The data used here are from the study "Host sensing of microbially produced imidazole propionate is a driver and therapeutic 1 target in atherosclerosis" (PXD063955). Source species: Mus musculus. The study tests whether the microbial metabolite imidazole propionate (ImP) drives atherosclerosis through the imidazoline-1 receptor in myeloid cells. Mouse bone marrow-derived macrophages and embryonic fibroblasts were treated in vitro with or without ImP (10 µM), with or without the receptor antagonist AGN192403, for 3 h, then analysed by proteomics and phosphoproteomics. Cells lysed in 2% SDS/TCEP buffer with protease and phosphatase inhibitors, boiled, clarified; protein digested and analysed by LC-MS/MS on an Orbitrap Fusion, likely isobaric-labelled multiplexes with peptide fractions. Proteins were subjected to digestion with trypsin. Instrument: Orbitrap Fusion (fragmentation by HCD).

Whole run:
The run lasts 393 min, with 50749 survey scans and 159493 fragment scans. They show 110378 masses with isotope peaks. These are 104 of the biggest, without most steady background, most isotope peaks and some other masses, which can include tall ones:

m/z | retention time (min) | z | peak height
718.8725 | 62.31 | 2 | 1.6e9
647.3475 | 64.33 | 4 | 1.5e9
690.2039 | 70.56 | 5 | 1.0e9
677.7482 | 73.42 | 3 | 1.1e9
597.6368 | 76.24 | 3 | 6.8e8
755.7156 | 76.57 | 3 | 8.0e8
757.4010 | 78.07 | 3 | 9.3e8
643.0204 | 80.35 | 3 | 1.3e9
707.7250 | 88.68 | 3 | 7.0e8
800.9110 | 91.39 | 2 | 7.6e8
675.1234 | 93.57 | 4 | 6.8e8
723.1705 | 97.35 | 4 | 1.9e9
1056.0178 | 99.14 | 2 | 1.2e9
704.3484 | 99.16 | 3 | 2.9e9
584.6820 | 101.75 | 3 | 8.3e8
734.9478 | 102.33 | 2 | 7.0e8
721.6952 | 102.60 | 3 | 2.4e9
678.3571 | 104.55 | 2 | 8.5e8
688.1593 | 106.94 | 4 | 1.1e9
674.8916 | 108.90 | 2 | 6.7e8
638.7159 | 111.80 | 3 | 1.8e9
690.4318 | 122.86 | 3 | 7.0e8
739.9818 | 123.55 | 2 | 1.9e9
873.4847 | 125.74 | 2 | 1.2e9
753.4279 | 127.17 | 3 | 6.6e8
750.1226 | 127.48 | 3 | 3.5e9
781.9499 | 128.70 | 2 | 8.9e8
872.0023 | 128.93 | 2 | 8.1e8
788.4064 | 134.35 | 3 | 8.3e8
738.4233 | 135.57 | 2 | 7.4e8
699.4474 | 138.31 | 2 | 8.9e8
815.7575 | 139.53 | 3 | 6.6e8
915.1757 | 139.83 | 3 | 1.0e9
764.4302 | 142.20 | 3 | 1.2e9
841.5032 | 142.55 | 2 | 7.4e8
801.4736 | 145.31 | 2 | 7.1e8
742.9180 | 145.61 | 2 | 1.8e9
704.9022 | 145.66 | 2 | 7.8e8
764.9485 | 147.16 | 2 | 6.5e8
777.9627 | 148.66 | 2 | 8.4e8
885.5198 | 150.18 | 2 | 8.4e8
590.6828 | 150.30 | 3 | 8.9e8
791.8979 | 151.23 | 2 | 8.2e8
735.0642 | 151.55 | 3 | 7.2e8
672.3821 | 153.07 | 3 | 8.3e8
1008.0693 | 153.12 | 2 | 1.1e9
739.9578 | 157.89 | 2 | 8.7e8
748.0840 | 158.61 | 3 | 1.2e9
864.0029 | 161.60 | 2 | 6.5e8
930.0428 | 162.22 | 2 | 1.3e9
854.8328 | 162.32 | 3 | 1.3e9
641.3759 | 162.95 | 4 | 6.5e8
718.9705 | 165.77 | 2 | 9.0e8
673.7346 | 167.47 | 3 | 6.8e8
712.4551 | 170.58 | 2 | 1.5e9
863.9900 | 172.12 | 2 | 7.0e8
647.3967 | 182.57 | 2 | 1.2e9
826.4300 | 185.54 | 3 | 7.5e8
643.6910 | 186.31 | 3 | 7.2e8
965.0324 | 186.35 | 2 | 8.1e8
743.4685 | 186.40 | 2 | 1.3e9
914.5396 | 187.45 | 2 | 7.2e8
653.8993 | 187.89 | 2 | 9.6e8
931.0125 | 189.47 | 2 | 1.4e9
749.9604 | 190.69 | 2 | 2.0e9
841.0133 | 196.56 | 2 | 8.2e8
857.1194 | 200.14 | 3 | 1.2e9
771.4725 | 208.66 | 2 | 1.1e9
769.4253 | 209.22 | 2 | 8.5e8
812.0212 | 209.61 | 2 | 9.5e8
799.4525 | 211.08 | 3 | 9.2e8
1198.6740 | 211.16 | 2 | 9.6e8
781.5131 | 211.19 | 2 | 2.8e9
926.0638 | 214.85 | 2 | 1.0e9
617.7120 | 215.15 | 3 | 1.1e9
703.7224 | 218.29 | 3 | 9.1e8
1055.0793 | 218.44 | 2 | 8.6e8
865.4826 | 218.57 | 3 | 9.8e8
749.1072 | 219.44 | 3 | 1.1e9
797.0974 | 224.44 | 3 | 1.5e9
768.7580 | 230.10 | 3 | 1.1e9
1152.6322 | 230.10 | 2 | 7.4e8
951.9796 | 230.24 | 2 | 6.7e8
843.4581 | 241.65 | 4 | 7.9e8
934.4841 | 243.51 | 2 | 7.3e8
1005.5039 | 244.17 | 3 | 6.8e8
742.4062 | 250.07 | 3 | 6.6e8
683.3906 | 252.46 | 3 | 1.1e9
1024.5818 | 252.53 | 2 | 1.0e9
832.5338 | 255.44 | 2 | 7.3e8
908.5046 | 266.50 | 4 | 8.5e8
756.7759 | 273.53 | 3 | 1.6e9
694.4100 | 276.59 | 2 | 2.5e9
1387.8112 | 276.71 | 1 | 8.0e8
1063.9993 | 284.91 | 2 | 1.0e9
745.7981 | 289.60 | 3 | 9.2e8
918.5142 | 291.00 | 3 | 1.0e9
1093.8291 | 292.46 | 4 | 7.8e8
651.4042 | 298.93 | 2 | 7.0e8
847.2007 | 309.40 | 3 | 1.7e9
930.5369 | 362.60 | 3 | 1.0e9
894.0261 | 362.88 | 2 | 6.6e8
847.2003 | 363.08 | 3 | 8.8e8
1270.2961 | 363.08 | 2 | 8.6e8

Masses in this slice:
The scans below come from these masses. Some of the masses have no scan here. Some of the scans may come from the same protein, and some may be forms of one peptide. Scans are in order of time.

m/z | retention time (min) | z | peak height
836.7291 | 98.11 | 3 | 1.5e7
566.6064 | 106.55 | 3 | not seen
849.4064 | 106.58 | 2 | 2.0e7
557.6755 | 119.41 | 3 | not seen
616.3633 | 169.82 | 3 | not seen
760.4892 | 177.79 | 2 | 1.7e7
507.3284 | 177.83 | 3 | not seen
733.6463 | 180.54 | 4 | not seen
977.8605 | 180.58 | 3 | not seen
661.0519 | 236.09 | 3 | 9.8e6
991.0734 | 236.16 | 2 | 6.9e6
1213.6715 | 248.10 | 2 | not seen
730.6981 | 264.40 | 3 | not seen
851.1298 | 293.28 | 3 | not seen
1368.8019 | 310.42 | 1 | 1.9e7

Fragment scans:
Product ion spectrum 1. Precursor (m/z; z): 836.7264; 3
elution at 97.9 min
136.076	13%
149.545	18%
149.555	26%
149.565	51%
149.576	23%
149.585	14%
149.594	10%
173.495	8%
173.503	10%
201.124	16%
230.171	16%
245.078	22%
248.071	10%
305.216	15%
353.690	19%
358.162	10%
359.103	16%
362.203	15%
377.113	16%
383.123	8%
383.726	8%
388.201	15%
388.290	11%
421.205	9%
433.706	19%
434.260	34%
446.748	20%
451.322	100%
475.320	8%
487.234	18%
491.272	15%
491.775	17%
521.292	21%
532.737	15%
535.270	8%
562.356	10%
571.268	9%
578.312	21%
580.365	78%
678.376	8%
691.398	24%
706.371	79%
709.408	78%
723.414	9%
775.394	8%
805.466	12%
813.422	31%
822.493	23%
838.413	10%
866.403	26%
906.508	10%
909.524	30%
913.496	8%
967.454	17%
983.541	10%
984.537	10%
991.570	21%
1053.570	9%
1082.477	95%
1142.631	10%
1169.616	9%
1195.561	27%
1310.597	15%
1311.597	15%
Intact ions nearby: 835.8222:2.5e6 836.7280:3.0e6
Suggested sequence: (+304.21)-ESGQC(+57.02)TDIDEC(+57.02)SLEEK(+304.21) - confident
Fragment ions:
136.076	13% [n/a]
149.545	18% [n/a]
149.555	26% [n/a]
149.565	51% [n/a]
149.576	23% [n/a]
149.585	14% [n/a]
149.594	10% [n/a]
173.495	8% [n/a]
173.503	10% [n/a]
201.124	16% [internal-SL]
230.171	16% [n/a]
245.078	22% [internal-DE]
248.071	10% [internal-C(+57.02)S]
305.216	15% [cleaved tag]
353.690	19% [n/a]
358.162	10% [internal-IDE]
359.103	16% [internal-C(+57.02)TD-H2O]
362.203	15% [n/a]
377.113	16% [internal-C(+57.02)TD]
383.123	8% [n/a]
383.726	8% [n/a]
388.201	15% [n/a]
388.290	11% [n/a]
421.205	9% [n/a]
433.706	19% [n/a]
434.260	34% [b1]
446.748	20% [y5-NH3++]
451.322	100% [y1]
475.320	8% [n/a]
487.234	18% [n/a]
491.272	15% [n/a]
491.775	17% [n/a]
521.292	21% [b2]
532.737	15% [n/a]
535.270	8% [n/a]
562.356	10% [y2-H2O]
571.268	9% [n/a]
578.312	21% [b3]
580.365	78% [y2]
678.376	8% [a4]
691.398	24% [y3-H2O]
706.371	79% [b4]
709.408	78% [y3]
723.414	9% [n/a]
775.394	8% [n/a]
805.466	12% [y4-NH3]
813.422	31% [n/a]
822.493	23% [y4]
838.413	10% [a5]
866.403	26% [b5]
906.508	10% [n/a]
909.524	30% [y5]
913.496	8% [n/a]
967.454	17% [b6]
983.541	10% [n/a]
984.537	10% [n/a]
991.570	21% [n/a]
1053.570	9% [n/a]
1082.477	95% [b7]
1142.631	10% [n/a]
1169.616	9% [n/a]
1195.561	27% [b8]
1310.597	15% [b9]
1311.597	15% [b9 isotope]

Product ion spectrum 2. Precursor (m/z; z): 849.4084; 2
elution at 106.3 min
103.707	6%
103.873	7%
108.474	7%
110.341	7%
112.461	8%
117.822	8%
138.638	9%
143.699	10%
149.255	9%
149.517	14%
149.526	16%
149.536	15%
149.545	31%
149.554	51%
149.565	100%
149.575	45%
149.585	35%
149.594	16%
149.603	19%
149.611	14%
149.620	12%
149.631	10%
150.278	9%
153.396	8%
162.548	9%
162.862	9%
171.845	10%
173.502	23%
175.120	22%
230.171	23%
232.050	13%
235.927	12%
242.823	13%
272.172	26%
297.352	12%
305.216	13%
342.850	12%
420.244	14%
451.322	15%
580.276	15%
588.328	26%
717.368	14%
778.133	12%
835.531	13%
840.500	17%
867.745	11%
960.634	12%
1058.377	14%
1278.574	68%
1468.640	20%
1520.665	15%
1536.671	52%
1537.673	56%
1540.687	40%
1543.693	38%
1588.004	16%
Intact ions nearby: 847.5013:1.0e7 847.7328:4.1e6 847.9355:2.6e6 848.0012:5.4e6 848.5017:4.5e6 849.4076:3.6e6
Suggested sequence: (+304.21)-DC(+57.02)IQC(+57.02)EVGWAR - fairly confident
Fragment ions:
103.707	6% [n/a]
103.873	7% [n/a]
108.474	7% [n/a]
110.341	7% [n/a]
112.461	8% [n/a]
117.822	8% [n/a]
138.638	9% [n/a]
143.699	10% [n/a]
149.255	9% [n/a]
149.517	14% [n/a]
149.526	16% [n/a]
149.536	15% [n/a]
149.545	31% [n/a]
149.554	51% [n/a]
149.565	100% [n/a]
149.575	45% [n/a]
149.585	35% [n/a]
149.594	16% [n/a]
149.603	19% [n/a]
149.611	14% [n/a]
149.620	12% [n/a]
149.631	10% [n/a]
150.278	9% [n/a]
153.396	8% [n/a]
162.548	9% [n/a]
162.862	9% [n/a]
171.845	10% [n/a]
173.502	23% [n/a]
175.120	22% [y1]
230.171	23% [n/a]
232.050	13% [n/a]
235.927	12% [n/a]
242.823	13% [n/a]
272.172	26% [n/a]
297.352	12% [n/a]
305.216	13% [cleaved tag]
342.850	12% [n/a]
420.244	14% [b1]
451.322	15% [n/a]
580.276	15% [b2]
588.328	26% [y5]
717.368	14% [y6]
778.133	12% [n/a]
835.531	13% [n/a]
840.500	17% [n/a]
867.745	11% [n/a]
960.634	12% [n/a]
1058.377	14% [n/a]
1278.574	68% [y10]
1468.640	20% [n/a]
1520.665	15% [n/a]
1536.671	52% [n/a]
1537.673	56% [n/a]
1540.687	40% [n/a]
1543.693	38% [n/a]
1588.004	16% [n/a]

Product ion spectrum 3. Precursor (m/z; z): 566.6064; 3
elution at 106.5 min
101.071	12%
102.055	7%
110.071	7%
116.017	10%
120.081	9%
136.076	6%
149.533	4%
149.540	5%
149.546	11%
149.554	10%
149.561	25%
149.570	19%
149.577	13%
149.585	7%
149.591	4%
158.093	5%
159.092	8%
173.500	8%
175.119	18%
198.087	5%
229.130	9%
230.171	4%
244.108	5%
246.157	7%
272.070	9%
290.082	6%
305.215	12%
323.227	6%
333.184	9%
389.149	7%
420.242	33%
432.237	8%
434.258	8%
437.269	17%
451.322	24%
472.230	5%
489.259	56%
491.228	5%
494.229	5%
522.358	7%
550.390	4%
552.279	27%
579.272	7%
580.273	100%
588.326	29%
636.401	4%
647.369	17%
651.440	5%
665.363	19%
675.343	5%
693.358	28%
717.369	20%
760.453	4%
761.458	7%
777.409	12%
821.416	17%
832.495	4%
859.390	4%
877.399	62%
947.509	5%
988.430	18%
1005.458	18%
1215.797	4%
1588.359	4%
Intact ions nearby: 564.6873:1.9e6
Same neutral mass as scan 2, at another charge and at about the same time. The peaks in common include scan 2's b1, b2, y1, y5 and y6.
Suggested sequence: (+304.21)-DC(+57.02)IQC(+57.02)EVGWAR - confident
Fragment ions:
101.071	12% [imm(Q)]
102.055	7% [imm(E)]
110.071	7% [n/a]
116.017	10% [n/a]
120.081	9% [n/a]
136.076	6% [n/a]
149.533	4% [n/a]
149.540	5% [n/a]
149.546	11% [n/a]
149.554	10% [n/a]
149.561	25% [n/a]
149.570	19% [n/a]
149.577	13% [n/a]
149.585	7% [n/a]
149.591	4% [n/a]
158.093	5% [y1-NH3]
159.092	8% [imm(W)]
173.500	8% [n/a]
175.119	18% [y1]
198.087	5% [n/a]
229.130	9% [y2-NH3]
230.171	4% [n/a]
244.108	5% [internal-GW]
246.157	7% [y2]
272.070	9% [internal-C(+57.02)E-H2O]
290.082	6% [internal-C(+57.02)E]
305.215	12% [cleaved tag]
323.227	6% [n/a]
333.184	9% [n/a]
389.149	7% [internal-C(+57.02)EV]
420.242	33% [b1]
432.237	8% [y3]
434.258	8% [n/a]
437.269	17% [n/a]
451.322	24% [n/a]
472.230	5% [y4-NH3]
489.259	56% [y4]
491.228	5% [n/a]
494.229	5% [y8-H2O++]
522.358	7% [n/a]
550.390	4% [n/a]
552.279	27% [a2]
579.272	7% [n/a]
580.273	100% [b2]
588.326	29% [y5]
636.401	4% [n/a]
647.369	17% [n/a]
651.440	5% [n/a]
665.363	19% [a3]
675.343	5% [b3-H2O]
693.358	28% [b3]
717.369	20% [y6]
760.453	4% [n/a]
761.458	7% [n/a]
777.409	12% [n/a]
821.416	17% [b4]
832.495	4% [n/a]
859.390	4% [y7-H2O]
877.399	62% [y7]
947.509	5% [n/a]
988.430	18% [y8-NH3]
1005.458	18% [y8]
1215.797	4% [n/a]
1588.359	4% [n/a]

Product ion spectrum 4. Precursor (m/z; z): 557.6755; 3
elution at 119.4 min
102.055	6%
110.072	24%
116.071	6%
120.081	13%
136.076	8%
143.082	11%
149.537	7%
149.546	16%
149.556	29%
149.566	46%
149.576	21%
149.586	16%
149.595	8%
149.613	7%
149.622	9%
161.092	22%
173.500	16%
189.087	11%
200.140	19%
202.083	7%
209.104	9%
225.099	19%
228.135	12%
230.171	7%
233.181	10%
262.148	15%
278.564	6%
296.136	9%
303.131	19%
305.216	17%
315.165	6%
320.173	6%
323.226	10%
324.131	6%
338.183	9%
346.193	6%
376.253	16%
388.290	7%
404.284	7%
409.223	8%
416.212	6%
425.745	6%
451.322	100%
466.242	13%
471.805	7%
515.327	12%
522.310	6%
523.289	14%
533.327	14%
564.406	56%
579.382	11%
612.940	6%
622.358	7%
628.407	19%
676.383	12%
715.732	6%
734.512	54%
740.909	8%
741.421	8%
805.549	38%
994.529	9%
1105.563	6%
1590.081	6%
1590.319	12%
Suggested sequence: TSNLLLSHAGILK(+304.21) - confident
Fragment ions:
102.055	6% [n/a]
110.072	24% [imm(H)]
116.071	6% [n/a]
120.081	13% [n/a]
136.076	8% [n/a]
143.082	11% [n/a]
149.537	7% [n/a]
149.546	16% [n/a]
149.556	29% [n/a]
149.566	46% [n/a]
149.576	21% [n/a]
149.586	16% [n/a]
149.595	8% [n/a]
149.613	7% [n/a]
149.622	9% [n/a]
161.092	22% [a2]
173.500	16% [n/a]
189.087	11% [b2]
200.140	19% [internal-NL-CO]
202.083	7% [internal-SN]
209.104	9% [internal-HA]
225.099	19% [internal-SH]
228.135	12% [internal-NL]
230.171	7% [n/a]
233.181	10% [n/a]
262.148	15% [n/a]
278.564	6% [n/a]
296.136	9% [internal-SHA]
303.131	19% [b3]
305.216	17% [cleaved tag]
315.165	6% [internal-SNL]
320.173	6% [internal-LSH-H2O]
323.226	10% [n/a]
324.131	6% [n/a]
338.183	9% [internal-LSH]
346.193	6% [n/a]
376.253	16% [n/a]
388.290	7% [n/a]
404.284	7% [n/a]
409.223	8% [internal-LSHA]
416.212	6% [b4]
425.745	6% [n/a]
451.322	100% [y1]
466.242	13% [n/a]
471.805	7% [y6++]
515.327	12% [y7++]
522.310	6% [n/a]
523.289	14% [n/a]
533.327	14% [n/a]
564.406	56% [y2]
579.382	11% [n/a]
612.940	6% [n/a]
622.358	7% [n/a]
628.407	19% [y9++]
676.383	12% [n/a]
715.732	6% [n/a]
734.512	54% [y4]
740.909	8% [n/a]
741.421	8% [n/a]
805.549	38% [y5]
994.529	9% [b10]
1105.563	6% [n/a]
1590.081	6% [n/a]
1590.319	12% [n/a]

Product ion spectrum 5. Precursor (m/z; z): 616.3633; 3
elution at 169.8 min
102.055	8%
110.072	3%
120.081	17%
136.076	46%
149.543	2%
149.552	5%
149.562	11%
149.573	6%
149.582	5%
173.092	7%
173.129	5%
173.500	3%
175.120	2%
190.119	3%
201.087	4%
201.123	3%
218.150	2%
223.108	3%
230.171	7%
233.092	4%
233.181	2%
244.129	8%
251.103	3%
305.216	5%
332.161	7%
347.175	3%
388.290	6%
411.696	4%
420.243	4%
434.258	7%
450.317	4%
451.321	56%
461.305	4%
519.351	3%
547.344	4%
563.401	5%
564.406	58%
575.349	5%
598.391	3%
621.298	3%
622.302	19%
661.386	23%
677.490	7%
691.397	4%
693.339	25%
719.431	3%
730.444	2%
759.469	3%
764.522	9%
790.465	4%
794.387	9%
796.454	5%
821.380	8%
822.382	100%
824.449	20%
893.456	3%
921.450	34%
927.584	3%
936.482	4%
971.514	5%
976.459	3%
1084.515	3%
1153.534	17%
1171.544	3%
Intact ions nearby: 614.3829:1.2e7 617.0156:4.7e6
Suggested sequence: unassigned
Several fragments fit a peptide of similar m/z: (+304.21)-DSDAEVYSIIK(+304.21), charge 3, m/z 616.68; its peaks: 451.32 (y1) | 564.41 (y2) | 622.30 (b3) | 677.49 (y3) | 693.34 (b4) | 764.52 (y4) | 822.38 (b5) | 921.45 (b6) | 927.58 (y5) | 1084.52 (b7) | 1171.54 (b8)

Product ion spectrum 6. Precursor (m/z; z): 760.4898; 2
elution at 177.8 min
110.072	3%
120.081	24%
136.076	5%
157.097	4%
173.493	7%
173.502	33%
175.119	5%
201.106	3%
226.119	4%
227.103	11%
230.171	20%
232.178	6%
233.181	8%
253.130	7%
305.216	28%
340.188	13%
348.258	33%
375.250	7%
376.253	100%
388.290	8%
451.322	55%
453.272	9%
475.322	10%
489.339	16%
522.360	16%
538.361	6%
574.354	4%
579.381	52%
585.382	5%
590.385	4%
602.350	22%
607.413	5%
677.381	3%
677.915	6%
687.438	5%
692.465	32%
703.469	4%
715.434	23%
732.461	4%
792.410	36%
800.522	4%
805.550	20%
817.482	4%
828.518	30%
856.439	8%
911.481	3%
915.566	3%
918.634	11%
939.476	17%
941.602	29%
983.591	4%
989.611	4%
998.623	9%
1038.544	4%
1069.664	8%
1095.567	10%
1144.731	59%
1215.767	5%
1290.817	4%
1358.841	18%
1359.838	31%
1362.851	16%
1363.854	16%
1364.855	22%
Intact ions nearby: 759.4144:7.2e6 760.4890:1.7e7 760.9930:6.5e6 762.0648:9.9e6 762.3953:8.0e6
Suggested sequence: (+304.21)-APELLLGAK(+304.21) - confident
Fragment ions:
110.072	3% [n/a]
120.081	24% [n/a]
136.076	5% [n/a]
157.097	4% [n/a]
173.493	7% [n/a]
173.502	33% [n/a]
175.119	5% [n/a]
201.106	3% [n/a]
226.119	4% [n/a]
227.103	11% [internal-PE]
230.171	20% [n/a]
232.178	6% [n/a]
233.181	8% [n/a]
253.130	7% [n/a]
305.216	28% [cleaved tag]
340.188	13% [internal-PEL]
348.258	33% [a1]
375.250	7% [n/a]
376.253	100% [b1]
388.290	8% [n/a]
451.322	55% [y1]
453.272	9% [internal-PELL]
475.322	10% [n/a]
489.339	16% [n/a]
522.360	16% [y2]
538.361	6% [n/a]
574.354	4% [a3]
579.381	52% [y3]
585.382	5% [n/a]
590.385	4% [n/a]
602.350	22% [b3]
607.413	5% [n/a]
677.381	3% [n/a]
677.915	6% [n/a]
687.438	5% [a4]
692.465	32% [y4]
703.469	4% [n/a]
715.434	23% [b4]
732.461	4% [n/a]
792.410	36% [n/a]
800.522	4% [a5]
805.550	20% [y5]
817.482	4% [n/a]
828.518	30% [b5]
856.439	8% [n/a]
911.481	3% [n/a]
915.566	3% [n/a]
918.634	11% [y6]
939.476	17% [n/a]
941.602	29% [b6]
983.591	4% [n/a]
989.611	4% [n/a]
998.623	9% [b7]
1038.544	4% [n/a]
1069.664	8% [b8]
1095.567	10% [n/a]
1144.731	59% [y8]
1215.767	5% [n/a]
1290.817	4% [n/a]
1358.841	18% [n/a]
1359.838	31% [n/a]
1362.851	16% [n/a]
1363.854	16% [n/a]
1364.855	22% [n/a]

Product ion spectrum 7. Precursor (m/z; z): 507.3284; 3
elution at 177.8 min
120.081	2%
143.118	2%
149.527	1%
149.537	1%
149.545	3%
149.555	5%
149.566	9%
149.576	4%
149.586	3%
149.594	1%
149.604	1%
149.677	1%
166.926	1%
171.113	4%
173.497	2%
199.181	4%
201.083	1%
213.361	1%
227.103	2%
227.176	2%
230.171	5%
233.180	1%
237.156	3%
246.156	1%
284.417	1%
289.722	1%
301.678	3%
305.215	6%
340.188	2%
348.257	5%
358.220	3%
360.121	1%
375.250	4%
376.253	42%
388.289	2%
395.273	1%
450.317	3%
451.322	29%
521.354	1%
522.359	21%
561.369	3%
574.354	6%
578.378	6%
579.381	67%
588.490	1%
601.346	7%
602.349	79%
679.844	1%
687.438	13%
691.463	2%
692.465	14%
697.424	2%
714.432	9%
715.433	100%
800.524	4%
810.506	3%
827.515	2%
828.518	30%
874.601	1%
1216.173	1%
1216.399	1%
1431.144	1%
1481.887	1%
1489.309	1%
Same neutral mass as scan 6, at another charge and at about the same time. The peaks in common include scan 6's b1, b3, b4, b5, y1, y2, y3 and y4.
Suggested sequence: (+304.21)-APELLLGAK(+304.21) - confident
Fragment ions:
120.081	2% [n/a]
143.118	2% [internal-LG-CO]
149.527	1% [n/a]
149.537	1% [n/a]
149.545	3% [n/a]
149.555	5% [n/a]
149.566	9% [n/a]
149.576	4% [n/a]
149.586	3% [n/a]
149.594	1% [n/a]
149.604	1% [n/a]
149.677	1% [n/a]
166.926	1% [n/a]
171.113	4% [internal-LG]
173.497	2% [n/a]
199.181	4% [internal-LL-CO]
201.083	1% [n/a]
213.361	1% [n/a]
227.103	2% [internal-PE]
227.176	2% [internal-LL]
230.171	5% [n/a]
233.180	1% [n/a]
237.156	3% [n/a]
246.156	1% [n/a]
284.417	1% [n/a]
289.722	1% [n/a]
301.678	3% [n/a]
305.215	6% [cleaved tag]
340.188	2% [internal-PEL]
348.257	5% [a1]
358.220	3% [n/a]
360.121	1% [n/a]
375.250	4% [n/a]
376.253	42% [b1]
388.289	2% [n/a]
395.273	1% [n/a]
450.317	3% [n/a]
451.322	29% [y1]
521.354	1% [n/a]
522.359	21% [y2]
561.369	3% [y3-H2O]
574.354	6% [a3]
578.378	6% [n/a]
579.381	67% [y3]
588.490	1% [n/a]
601.346	7% [n/a]
602.349	79% [b3]
679.844	1% [n/a]
687.438	13% [a4]
691.463	2% [n/a]
692.465	14% [y4]
697.424	2% [b4-H2O]
714.432	9% [n/a]
715.433	100% [b4]
800.524	4% [a5]
810.506	3% [b5-H2O]
827.515	2% [n/a]
828.518	30% [b5]
874.601	1% [n/a]
1216.173	1% [n/a]
1216.399	1% [n/a]
1431.144	1% [n/a]
1481.887	1% [n/a]
1489.309	1% [n/a]

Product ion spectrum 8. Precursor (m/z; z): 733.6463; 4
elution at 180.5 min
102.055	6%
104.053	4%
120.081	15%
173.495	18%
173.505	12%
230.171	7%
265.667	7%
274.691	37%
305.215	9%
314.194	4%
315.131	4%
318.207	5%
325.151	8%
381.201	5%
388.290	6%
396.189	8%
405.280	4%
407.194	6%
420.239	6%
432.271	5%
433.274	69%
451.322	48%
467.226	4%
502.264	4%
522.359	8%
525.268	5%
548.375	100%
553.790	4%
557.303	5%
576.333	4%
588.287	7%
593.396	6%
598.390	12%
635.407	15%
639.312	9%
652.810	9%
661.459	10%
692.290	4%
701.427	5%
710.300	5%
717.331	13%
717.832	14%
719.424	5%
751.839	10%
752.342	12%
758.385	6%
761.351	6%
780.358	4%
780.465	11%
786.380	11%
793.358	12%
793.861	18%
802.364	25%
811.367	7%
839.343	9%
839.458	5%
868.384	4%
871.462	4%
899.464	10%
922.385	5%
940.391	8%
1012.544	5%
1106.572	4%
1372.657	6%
Suggested sequence: (+304.21)-QPPPDSSEETPPTTQNFIIPK(+304.21) - fairly confident
Fragment ions:
102.055	6% [imm(E)]
104.053	4% [n/a]
120.081	15% [imm(F)]
173.495	18% [n/a]
173.505	12% [n/a]
230.171	7% [n/a]
265.667	7% [n/a]
274.691	37% [y2++]
305.215	9% [cleaved tag]
314.194	4% [n/a]
315.131	4% [n/a]
318.207	5% [n/a]
325.151	8% [n/a]
381.201	5% [n/a]
388.290	6% [n/a]
396.189	8% [n/a]
405.280	4% [a1]
407.194	6% [internal-PPPD]
420.239	6% [n/a]
432.271	5% [n/a]
433.274	69% [b1]
451.322	48% [y1]
467.226	4% [n/a]
502.264	4% [n/a]
522.359	8% [n/a]
525.268	5% [internal-PPTTQ]
548.375	100% [y2]
553.790	4% [n/a]
557.303	5% [n/a]
576.333	4% [n/a]
588.287	7% [n/a]
593.396	6% [n/a]
598.390	12% [n/a]
635.407	15% [n/a]
639.312	9% [internal-PPTTQN]
652.810	9% [n/a]
661.459	10% [y3]
692.290	4% [n/a]
701.427	5% [n/a]
710.300	5% [n/a]
717.331	13% [n/a]
717.832	14% [n/a]
719.424	5% [n/a]
751.839	10% [n/a]
752.342	12% [n/a]
758.385	6% [n/a]
761.351	6% [n/a]
780.358	4% [n/a]
780.465	11% [y11++]
786.380	11% [n/a]
793.358	12% [n/a]
793.861	18% [n/a]
802.364	25% [n/a]
811.367	7% [n/a]
839.343	9% [n/a]
839.458	5% [b5]
868.384	4% [n/a]
871.462	4% [n/a]
899.464	10% [n/a]
922.385	5% [n/a]
940.391	8% [n/a]
1012.544	5% [n/a]
1106.572	4% [n/a]
1372.657	6% [b10]

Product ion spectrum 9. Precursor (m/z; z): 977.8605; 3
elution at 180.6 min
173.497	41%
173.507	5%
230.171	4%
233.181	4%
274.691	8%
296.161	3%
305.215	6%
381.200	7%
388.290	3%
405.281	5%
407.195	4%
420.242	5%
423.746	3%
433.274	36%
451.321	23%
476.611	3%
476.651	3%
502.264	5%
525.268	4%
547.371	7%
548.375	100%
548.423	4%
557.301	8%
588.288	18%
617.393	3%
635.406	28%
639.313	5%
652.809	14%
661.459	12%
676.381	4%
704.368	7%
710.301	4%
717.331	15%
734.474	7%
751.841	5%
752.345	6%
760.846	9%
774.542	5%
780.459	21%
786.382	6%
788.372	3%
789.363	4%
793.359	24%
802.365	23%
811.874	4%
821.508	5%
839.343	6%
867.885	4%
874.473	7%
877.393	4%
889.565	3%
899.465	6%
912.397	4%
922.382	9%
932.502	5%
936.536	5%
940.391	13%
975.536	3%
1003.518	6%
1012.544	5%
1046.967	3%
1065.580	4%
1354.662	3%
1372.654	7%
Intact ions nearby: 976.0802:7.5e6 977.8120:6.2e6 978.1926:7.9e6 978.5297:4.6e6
Same neutral mass as scan 8, at another charge and at about the same time. Shared peaks include scan 8's b1, b10, y1, y2, y2++, y3 and y11++.
Suggested sequence: (+304.21)-QPPPDSSEETPPTTQNFIIPK(+304.21) - fairly confident
Fragment ions:
173.497	41% [n/a]
173.507	5% [n/a]
230.171	4% [n/a]
233.181	4% [n/a]
274.691	8% [y2++]
296.161	3% [internal-TPP]
305.215	6% [cleaved tag]
381.200	7% [n/a]
388.290	3% [n/a]
405.281	5% [a1]
407.195	4% [internal-PPPD]
420.242	5% [n/a]
423.746	3% [n/a]
433.274	36% [b1]
451.321	23% [y1]
476.611	3% [n/a]
476.651	3% [n/a]
502.264	5% [n/a]
525.268	4% [internal-PPTTQ]
547.371	7% [n/a]
548.375	100% [y2]
548.423	4% [n/a]
557.301	8% [n/a]
588.288	18% [n/a]
617.393	3% [n/a]
635.406	28% [n/a]
639.313	5% [internal-PPTTQN]
652.809	14% [n/a]
661.459	12% [y3]
676.381	4% [n/a]
704.368	7% [n/a]
710.301	4% [n/a]
717.331	15% [n/a]
734.474	7% [n/a]
751.841	5% [n/a]
752.345	6% [n/a]
760.846	9% [n/a]
774.542	5% [y4]
780.459	21% [y11++]
786.382	6% [n/a]
788.372	3% [n/a]
789.363	4% [n/a]
793.359	24% [n/a]
802.365	23% [n/a]
811.874	4% [n/a]
821.508	5% [n/a]
839.343	6% [n/a]
867.885	4% [n/a]
874.473	7% [n/a]
877.393	4% [n/a]
889.565	3% [n/a]
899.465	6% [n/a]
912.397	4% [n/a]
922.382	9% [n/a]
932.502	5% [n/a]
936.536	5% [n/a]
940.391	13% [n/a]
975.536	3% [n/a]
1003.518	6% [n/a]
1012.544	5% [n/a]
1046.967	3% [n/a]
1065.580	4% [n/a]
1354.662	3% [n/a]
1372.654	7% [b10]
Further peaks fit a co-eluting peptide: (+304.21)-DHFGLEGDEESTMLEDSVSPK(+304.21), charge 3, m/z 977.48; its peaks: 557.30 (b2) | 635.41 (y3) | 704.37 (b3) | 734.47 (y4) | 821.51 (y5) | 874.47 (b5) | 936.54 (y6) | 1003.52 (b6) | 1065.58 (y7)

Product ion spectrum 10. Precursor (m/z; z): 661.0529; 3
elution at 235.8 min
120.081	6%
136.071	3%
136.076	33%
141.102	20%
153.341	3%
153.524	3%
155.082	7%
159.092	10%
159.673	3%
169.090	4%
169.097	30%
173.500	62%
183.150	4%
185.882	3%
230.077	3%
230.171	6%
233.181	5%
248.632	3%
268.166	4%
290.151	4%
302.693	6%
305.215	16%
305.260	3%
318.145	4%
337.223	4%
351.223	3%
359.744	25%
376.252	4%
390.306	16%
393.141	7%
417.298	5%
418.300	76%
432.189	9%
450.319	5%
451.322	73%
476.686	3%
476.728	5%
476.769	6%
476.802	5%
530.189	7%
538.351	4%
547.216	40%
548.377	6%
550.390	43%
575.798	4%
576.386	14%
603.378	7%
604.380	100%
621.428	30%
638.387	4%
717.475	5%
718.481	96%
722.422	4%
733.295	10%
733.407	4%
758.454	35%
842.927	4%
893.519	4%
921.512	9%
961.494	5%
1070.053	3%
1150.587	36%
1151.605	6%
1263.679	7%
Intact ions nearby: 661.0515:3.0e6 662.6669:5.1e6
Suggested sequence: (+304.21)-IWPGYNDLPAVK(+304.21) - confident
Fragment ions:
120.081	6% [n/a]
136.071	3% [n/a]
136.076	33% [imm(Y)]
141.102	20% [internal-PA-CO]
153.341	3% [n/a]
153.524	3% [n/a]
155.082	7% [internal-PG]
159.092	10% [imm(W)]
159.673	3% [n/a]
169.090	4% [n/a]
169.097	30% [internal-PA]
173.500	62% [n/a]
183.150	4% [n/a]
185.882	3% [n/a]
230.077	3% [internal-ND]
230.171	6% [n/a]
233.181	5% [n/a]
248.632	3% [n/a]
268.166	4% [internal-PAV]
290.151	4% [n/a]
302.693	6% [n/a]
305.215	16% [cleaved tag]
305.260	3% [n/a]
318.145	4% [internal-PGY]
337.223	4% [n/a]
351.223	3% [n/a]
359.744	25% [y4++]
376.252	4% [n/a]
390.306	16% [a1]
393.141	7% [internal-YND]
417.298	5% [n/a]
418.300	76% [b1]
432.189	9% [internal-PGYN]
450.319	5% [n/a]
451.322	73% [y1]
476.686	3% [n/a]
476.728	5% [n/a]
476.769	6% [n/a]
476.802	5% [n/a]
530.189	7% [n/a]
538.351	4% [n/a]
547.216	40% [internal-PGYND]
548.377	6% [n/a]
550.390	43% [y2]
575.798	4% [n/a]
576.386	14% [a2]
603.378	7% [n/a]
604.380	100% [b2]
621.428	30% [y3]
638.387	4% [n/a]
717.475	5% [n/a]
718.481	96% [y4]
722.422	4% [n/a]
733.295	10% [n/a]
733.407	4% [n/a]
758.454	35% [b4]
842.927	4% [n/a]
893.519	4% [a5]
921.512	9% [b5]
961.494	5% [n/a]
1070.053	3% [n/a]
1150.587	36% [b7]
1151.605	6% [n/a]
1263.679	7% [b8]

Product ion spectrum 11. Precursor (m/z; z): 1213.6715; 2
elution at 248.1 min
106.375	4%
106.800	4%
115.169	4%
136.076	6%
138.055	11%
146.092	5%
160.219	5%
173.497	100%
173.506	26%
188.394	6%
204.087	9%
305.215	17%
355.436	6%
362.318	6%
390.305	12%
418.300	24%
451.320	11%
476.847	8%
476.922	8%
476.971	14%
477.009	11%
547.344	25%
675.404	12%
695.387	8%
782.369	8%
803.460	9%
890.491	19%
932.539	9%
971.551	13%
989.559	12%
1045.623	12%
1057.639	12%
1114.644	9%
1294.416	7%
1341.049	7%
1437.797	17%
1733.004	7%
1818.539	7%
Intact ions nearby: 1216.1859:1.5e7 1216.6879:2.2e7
Suggested sequence: (+304.21)-LEQQSVPAAVFGSLK(+304.21)ED - fairly confident
Fragment ions:
106.375	4% [n/a]
106.800	4% [n/a]
115.169	4% [n/a]
136.076	6% [n/a]
138.055	11% [n/a]
146.092	5% [n/a]
160.219	5% [n/a]
173.497	100% [n/a]
173.506	26% [n/a]
188.394	6% [n/a]
204.087	9% [n/a]
305.215	17% [cleaved tag]
355.436	6% [n/a]
362.318	6% [n/a]
390.305	12% [a1]
418.300	24% [b1]
451.320	11% [n/a]
476.847	8% [n/a]
476.922	8% [n/a]
476.971	14% [n/a]
477.009	11% [n/a]
547.344	25% [b2]
675.404	12% [b3]
695.387	8% [y3]
782.369	8% [n/a]
803.460	9% [b4]
890.491	19% [b5]
932.539	9% [n/a]
971.551	13% [b6-H2O]
989.559	12% [b6]
1045.623	12% [n/a]
1057.639	12% [n/a]
1114.644	9% [n/a]
1294.416	7% [n/a]
1341.049	7% [n/a]
1437.797	17% [y11]
1733.004	7% [n/a]
1818.539	7% [n/a]

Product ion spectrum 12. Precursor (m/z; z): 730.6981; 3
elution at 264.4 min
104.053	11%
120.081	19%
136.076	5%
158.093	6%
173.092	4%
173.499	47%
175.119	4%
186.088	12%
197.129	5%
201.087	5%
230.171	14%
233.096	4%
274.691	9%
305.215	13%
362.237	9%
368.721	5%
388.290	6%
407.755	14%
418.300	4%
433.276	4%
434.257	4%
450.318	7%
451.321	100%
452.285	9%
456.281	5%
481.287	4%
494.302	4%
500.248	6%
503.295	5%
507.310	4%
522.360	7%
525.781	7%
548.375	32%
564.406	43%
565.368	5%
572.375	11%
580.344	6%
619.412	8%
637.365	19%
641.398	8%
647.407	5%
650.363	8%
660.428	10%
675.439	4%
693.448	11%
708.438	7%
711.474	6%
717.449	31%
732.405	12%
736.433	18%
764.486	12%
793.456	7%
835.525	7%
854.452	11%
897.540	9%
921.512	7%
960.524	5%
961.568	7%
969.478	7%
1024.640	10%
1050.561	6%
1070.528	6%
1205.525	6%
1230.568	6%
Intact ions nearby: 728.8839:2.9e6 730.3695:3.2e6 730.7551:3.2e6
Suggested sequence: (+304.21)-GPLC(+57.02)IDC(+57.02)TDGFFSLQR - fairly confident
Fragment ions:
104.053	11% [n/a]
120.081	19% [imm(F)]
136.076	5% [n/a]
158.093	6% [y1-NH3]
173.092	4% [n/a]
173.499	47% [n/a]
175.119	4% [y1]
186.088	12% [n/a]
197.129	5% [n/a]
201.087	5% [n/a]
230.171	14% [n/a]
233.096	4% [n/a]
274.691	9% [n/a]
305.215	13% [cleaved tag]
362.237	9% [b1]
368.721	5% [n/a]
388.290	6% [n/a]
407.755	14% [n/a]
418.300	4% [n/a]
433.276	4% [n/a]
434.257	4% [n/a]
450.318	7% [n/a]
451.321	100% [n/a]
452.285	9% [n/a]
456.281	5% [n/a]
481.287	4% [n/a]
494.302	4% [n/a]
500.248	6% [n/a]
503.295	5% [y4]
507.310	4% [n/a]
522.360	7% [n/a]
525.781	7% [n/a]
548.375	32% [n/a]
564.406	43% [n/a]
565.368	5% [n/a]
572.375	11% [b3]
580.344	6% [n/a]
619.412	8% [n/a]
637.365	19% [n/a]
641.398	8% [n/a]
647.407	5% [n/a]
650.363	8% [y5]
660.428	10% [n/a]
675.439	4% [n/a]
693.448	11% [n/a]
708.438	7% [n/a]
711.474	6% [n/a]
717.449	31% [n/a]
732.405	12% [b4]
736.433	18% [n/a]
764.486	12% [n/a]
793.456	7% [n/a]
835.525	7% [n/a]
854.452	11% [y7]
897.540	9% [n/a]
921.512	7% [n/a]
960.524	5% [b6]
961.568	7% [n/a]
969.478	7% [y8]
1024.640	10% [n/a]
1050.561	6% [n/a]
1070.528	6% [y9]
1205.525	6% [n/a]
1230.568	6% [y10]

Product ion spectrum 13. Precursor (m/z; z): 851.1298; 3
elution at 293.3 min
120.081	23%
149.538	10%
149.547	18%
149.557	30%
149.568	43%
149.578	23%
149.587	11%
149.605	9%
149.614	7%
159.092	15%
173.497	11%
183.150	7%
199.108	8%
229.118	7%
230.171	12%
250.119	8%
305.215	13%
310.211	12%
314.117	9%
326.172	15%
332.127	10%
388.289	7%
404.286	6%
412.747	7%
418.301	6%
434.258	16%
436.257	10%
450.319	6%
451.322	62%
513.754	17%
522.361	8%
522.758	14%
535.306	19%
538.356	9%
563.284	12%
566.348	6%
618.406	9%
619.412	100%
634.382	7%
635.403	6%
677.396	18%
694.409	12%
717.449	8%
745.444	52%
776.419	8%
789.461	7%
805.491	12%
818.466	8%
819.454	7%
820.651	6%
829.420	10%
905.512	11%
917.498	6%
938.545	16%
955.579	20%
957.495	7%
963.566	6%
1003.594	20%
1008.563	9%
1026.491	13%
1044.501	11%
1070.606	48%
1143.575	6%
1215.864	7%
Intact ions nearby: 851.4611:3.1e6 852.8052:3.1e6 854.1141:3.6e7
Suggested sequence: (+304.21)-ETPLPIDPSM(+15.99)FPTWPAK(+304.21) - confident
Fragment ions:
120.081	23% [imm(F)]
149.538	10% [n/a]
149.547	18% [n/a]
149.557	30% [n/a]
149.568	43% [n/a]
149.578	23% [n/a]
149.587	11% [n/a]
149.605	9% [n/a]
149.614	7% [n/a]
159.092	15% [imm(W)]
173.497	11% [n/a]
183.150	7% [n/a]
199.108	8% [internal-TP]
229.118	7% [internal-ID]
230.171	12% [n/a]
250.119	8% [n/a]
305.215	13% [cleaved tag]
310.211	12% [y3++]
314.117	9% [internal-PSM(+15.99)-H2O]
326.172	15% [internal-PID]
332.127	10% [internal-PSM(+15.99)]
388.289	7% [n/a]
404.286	6% [n/a]
412.747	7% [n/a]
418.301	6% [n/a]
434.258	16% [b1]
436.257	10% [n/a]
450.319	6% [n/a]
451.322	62% [y1]
513.754	17% [n/a]
522.361	8% [y2]
522.758	14% [n/a]
535.306	19% [b2]
538.356	9% [n/a]
563.284	12% [n/a]
566.348	6% [n/a]
618.406	9% [n/a]
619.412	100% [y3]
634.382	7% [n/a]
635.403	6% [n/a]
677.396	18% [n/a]
694.409	12% [n/a]
717.449	8% [a4]
745.444	52% [b4]
776.419	8% [n/a]
789.461	7% [n/a]
805.491	12% [y4]
818.466	8% [n/a]
819.454	7% [n/a]
820.651	6% [n/a]
829.420	10% [n/a]
905.512	11% [n/a]
917.498	6% [n/a]
938.545	16% [n/a]
955.579	20% [b6]
957.495	7% [n/a]
963.566	6% [n/a]
1003.594	20% [y6]
1008.563	9% [n/a]
1026.491	13% [n/a]
1044.501	11% [n/a]
1070.606	48% [b7]
1143.575	6% [n/a]
1215.864	7% [n/a]

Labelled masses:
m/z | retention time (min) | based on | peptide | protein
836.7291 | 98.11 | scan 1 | (+304.21)-ESGQC(+57.02)TDIDEC(+57.02)SLEEK(+304.21) | Creld2
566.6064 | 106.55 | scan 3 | (+304.21)-DC(+57.02)IQC(+57.02)EVGWAR | Creld2
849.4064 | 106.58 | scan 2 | (+304.21)-DC(+57.02)IQC(+57.02)EVGWAR | Creld2
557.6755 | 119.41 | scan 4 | TSNLLLSHAGILK(+304.21) | Cdk11b
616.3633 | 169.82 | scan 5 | unknown | -
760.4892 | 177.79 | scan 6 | (+304.21)-APELLLGAK(+304.21) | Cdk11b
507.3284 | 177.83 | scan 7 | (+304.21)-APELLLGAK(+304.21) | Cdk11b
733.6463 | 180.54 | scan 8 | (+304.21)-QPPPDSSEETPPTTQNFIIPK(+304.21) | Ptpa
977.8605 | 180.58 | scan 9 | (+304.21)-QPPPDSSEETPPTTQNFIIPK(+304.21) | Ptpa
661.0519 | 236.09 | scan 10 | (+304.21)-IWPGYNDLPAVK(+304.21) | Cdk11b
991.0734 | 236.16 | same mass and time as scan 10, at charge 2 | (+304.21)-IWPGYNDLPAVK(+304.21) | Cdk11b
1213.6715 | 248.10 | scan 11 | (+304.21)-LEQQSVPAAVFGSLK(+304.21)ED | Xab2
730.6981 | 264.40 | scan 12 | (+304.21)-GPLC(+57.02)IDC(+57.02)TDGFFSLQR | Creld2
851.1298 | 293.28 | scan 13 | (+304.21)-ETPLPIDPSM(+15.99)FPTWPAK(+304.21) | Cdk11b
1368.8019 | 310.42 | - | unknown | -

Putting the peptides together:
- Scans 1, 2, 3 and 12: 3 peptides of Protein disulfide isomerase Creld2 (Creld2, Q9CYA0). These scans cover residues 172-187, 211-221 and 282-297 of its 350 residues.
- Scans 4, 6, 7, 10 and 13: 4 peptides of Cyclin-dependent kinase 11B (Cdk11b, P24788). These scans cover residues 554-566, 594-602, 650-661 and 714-730 of its 784 residues.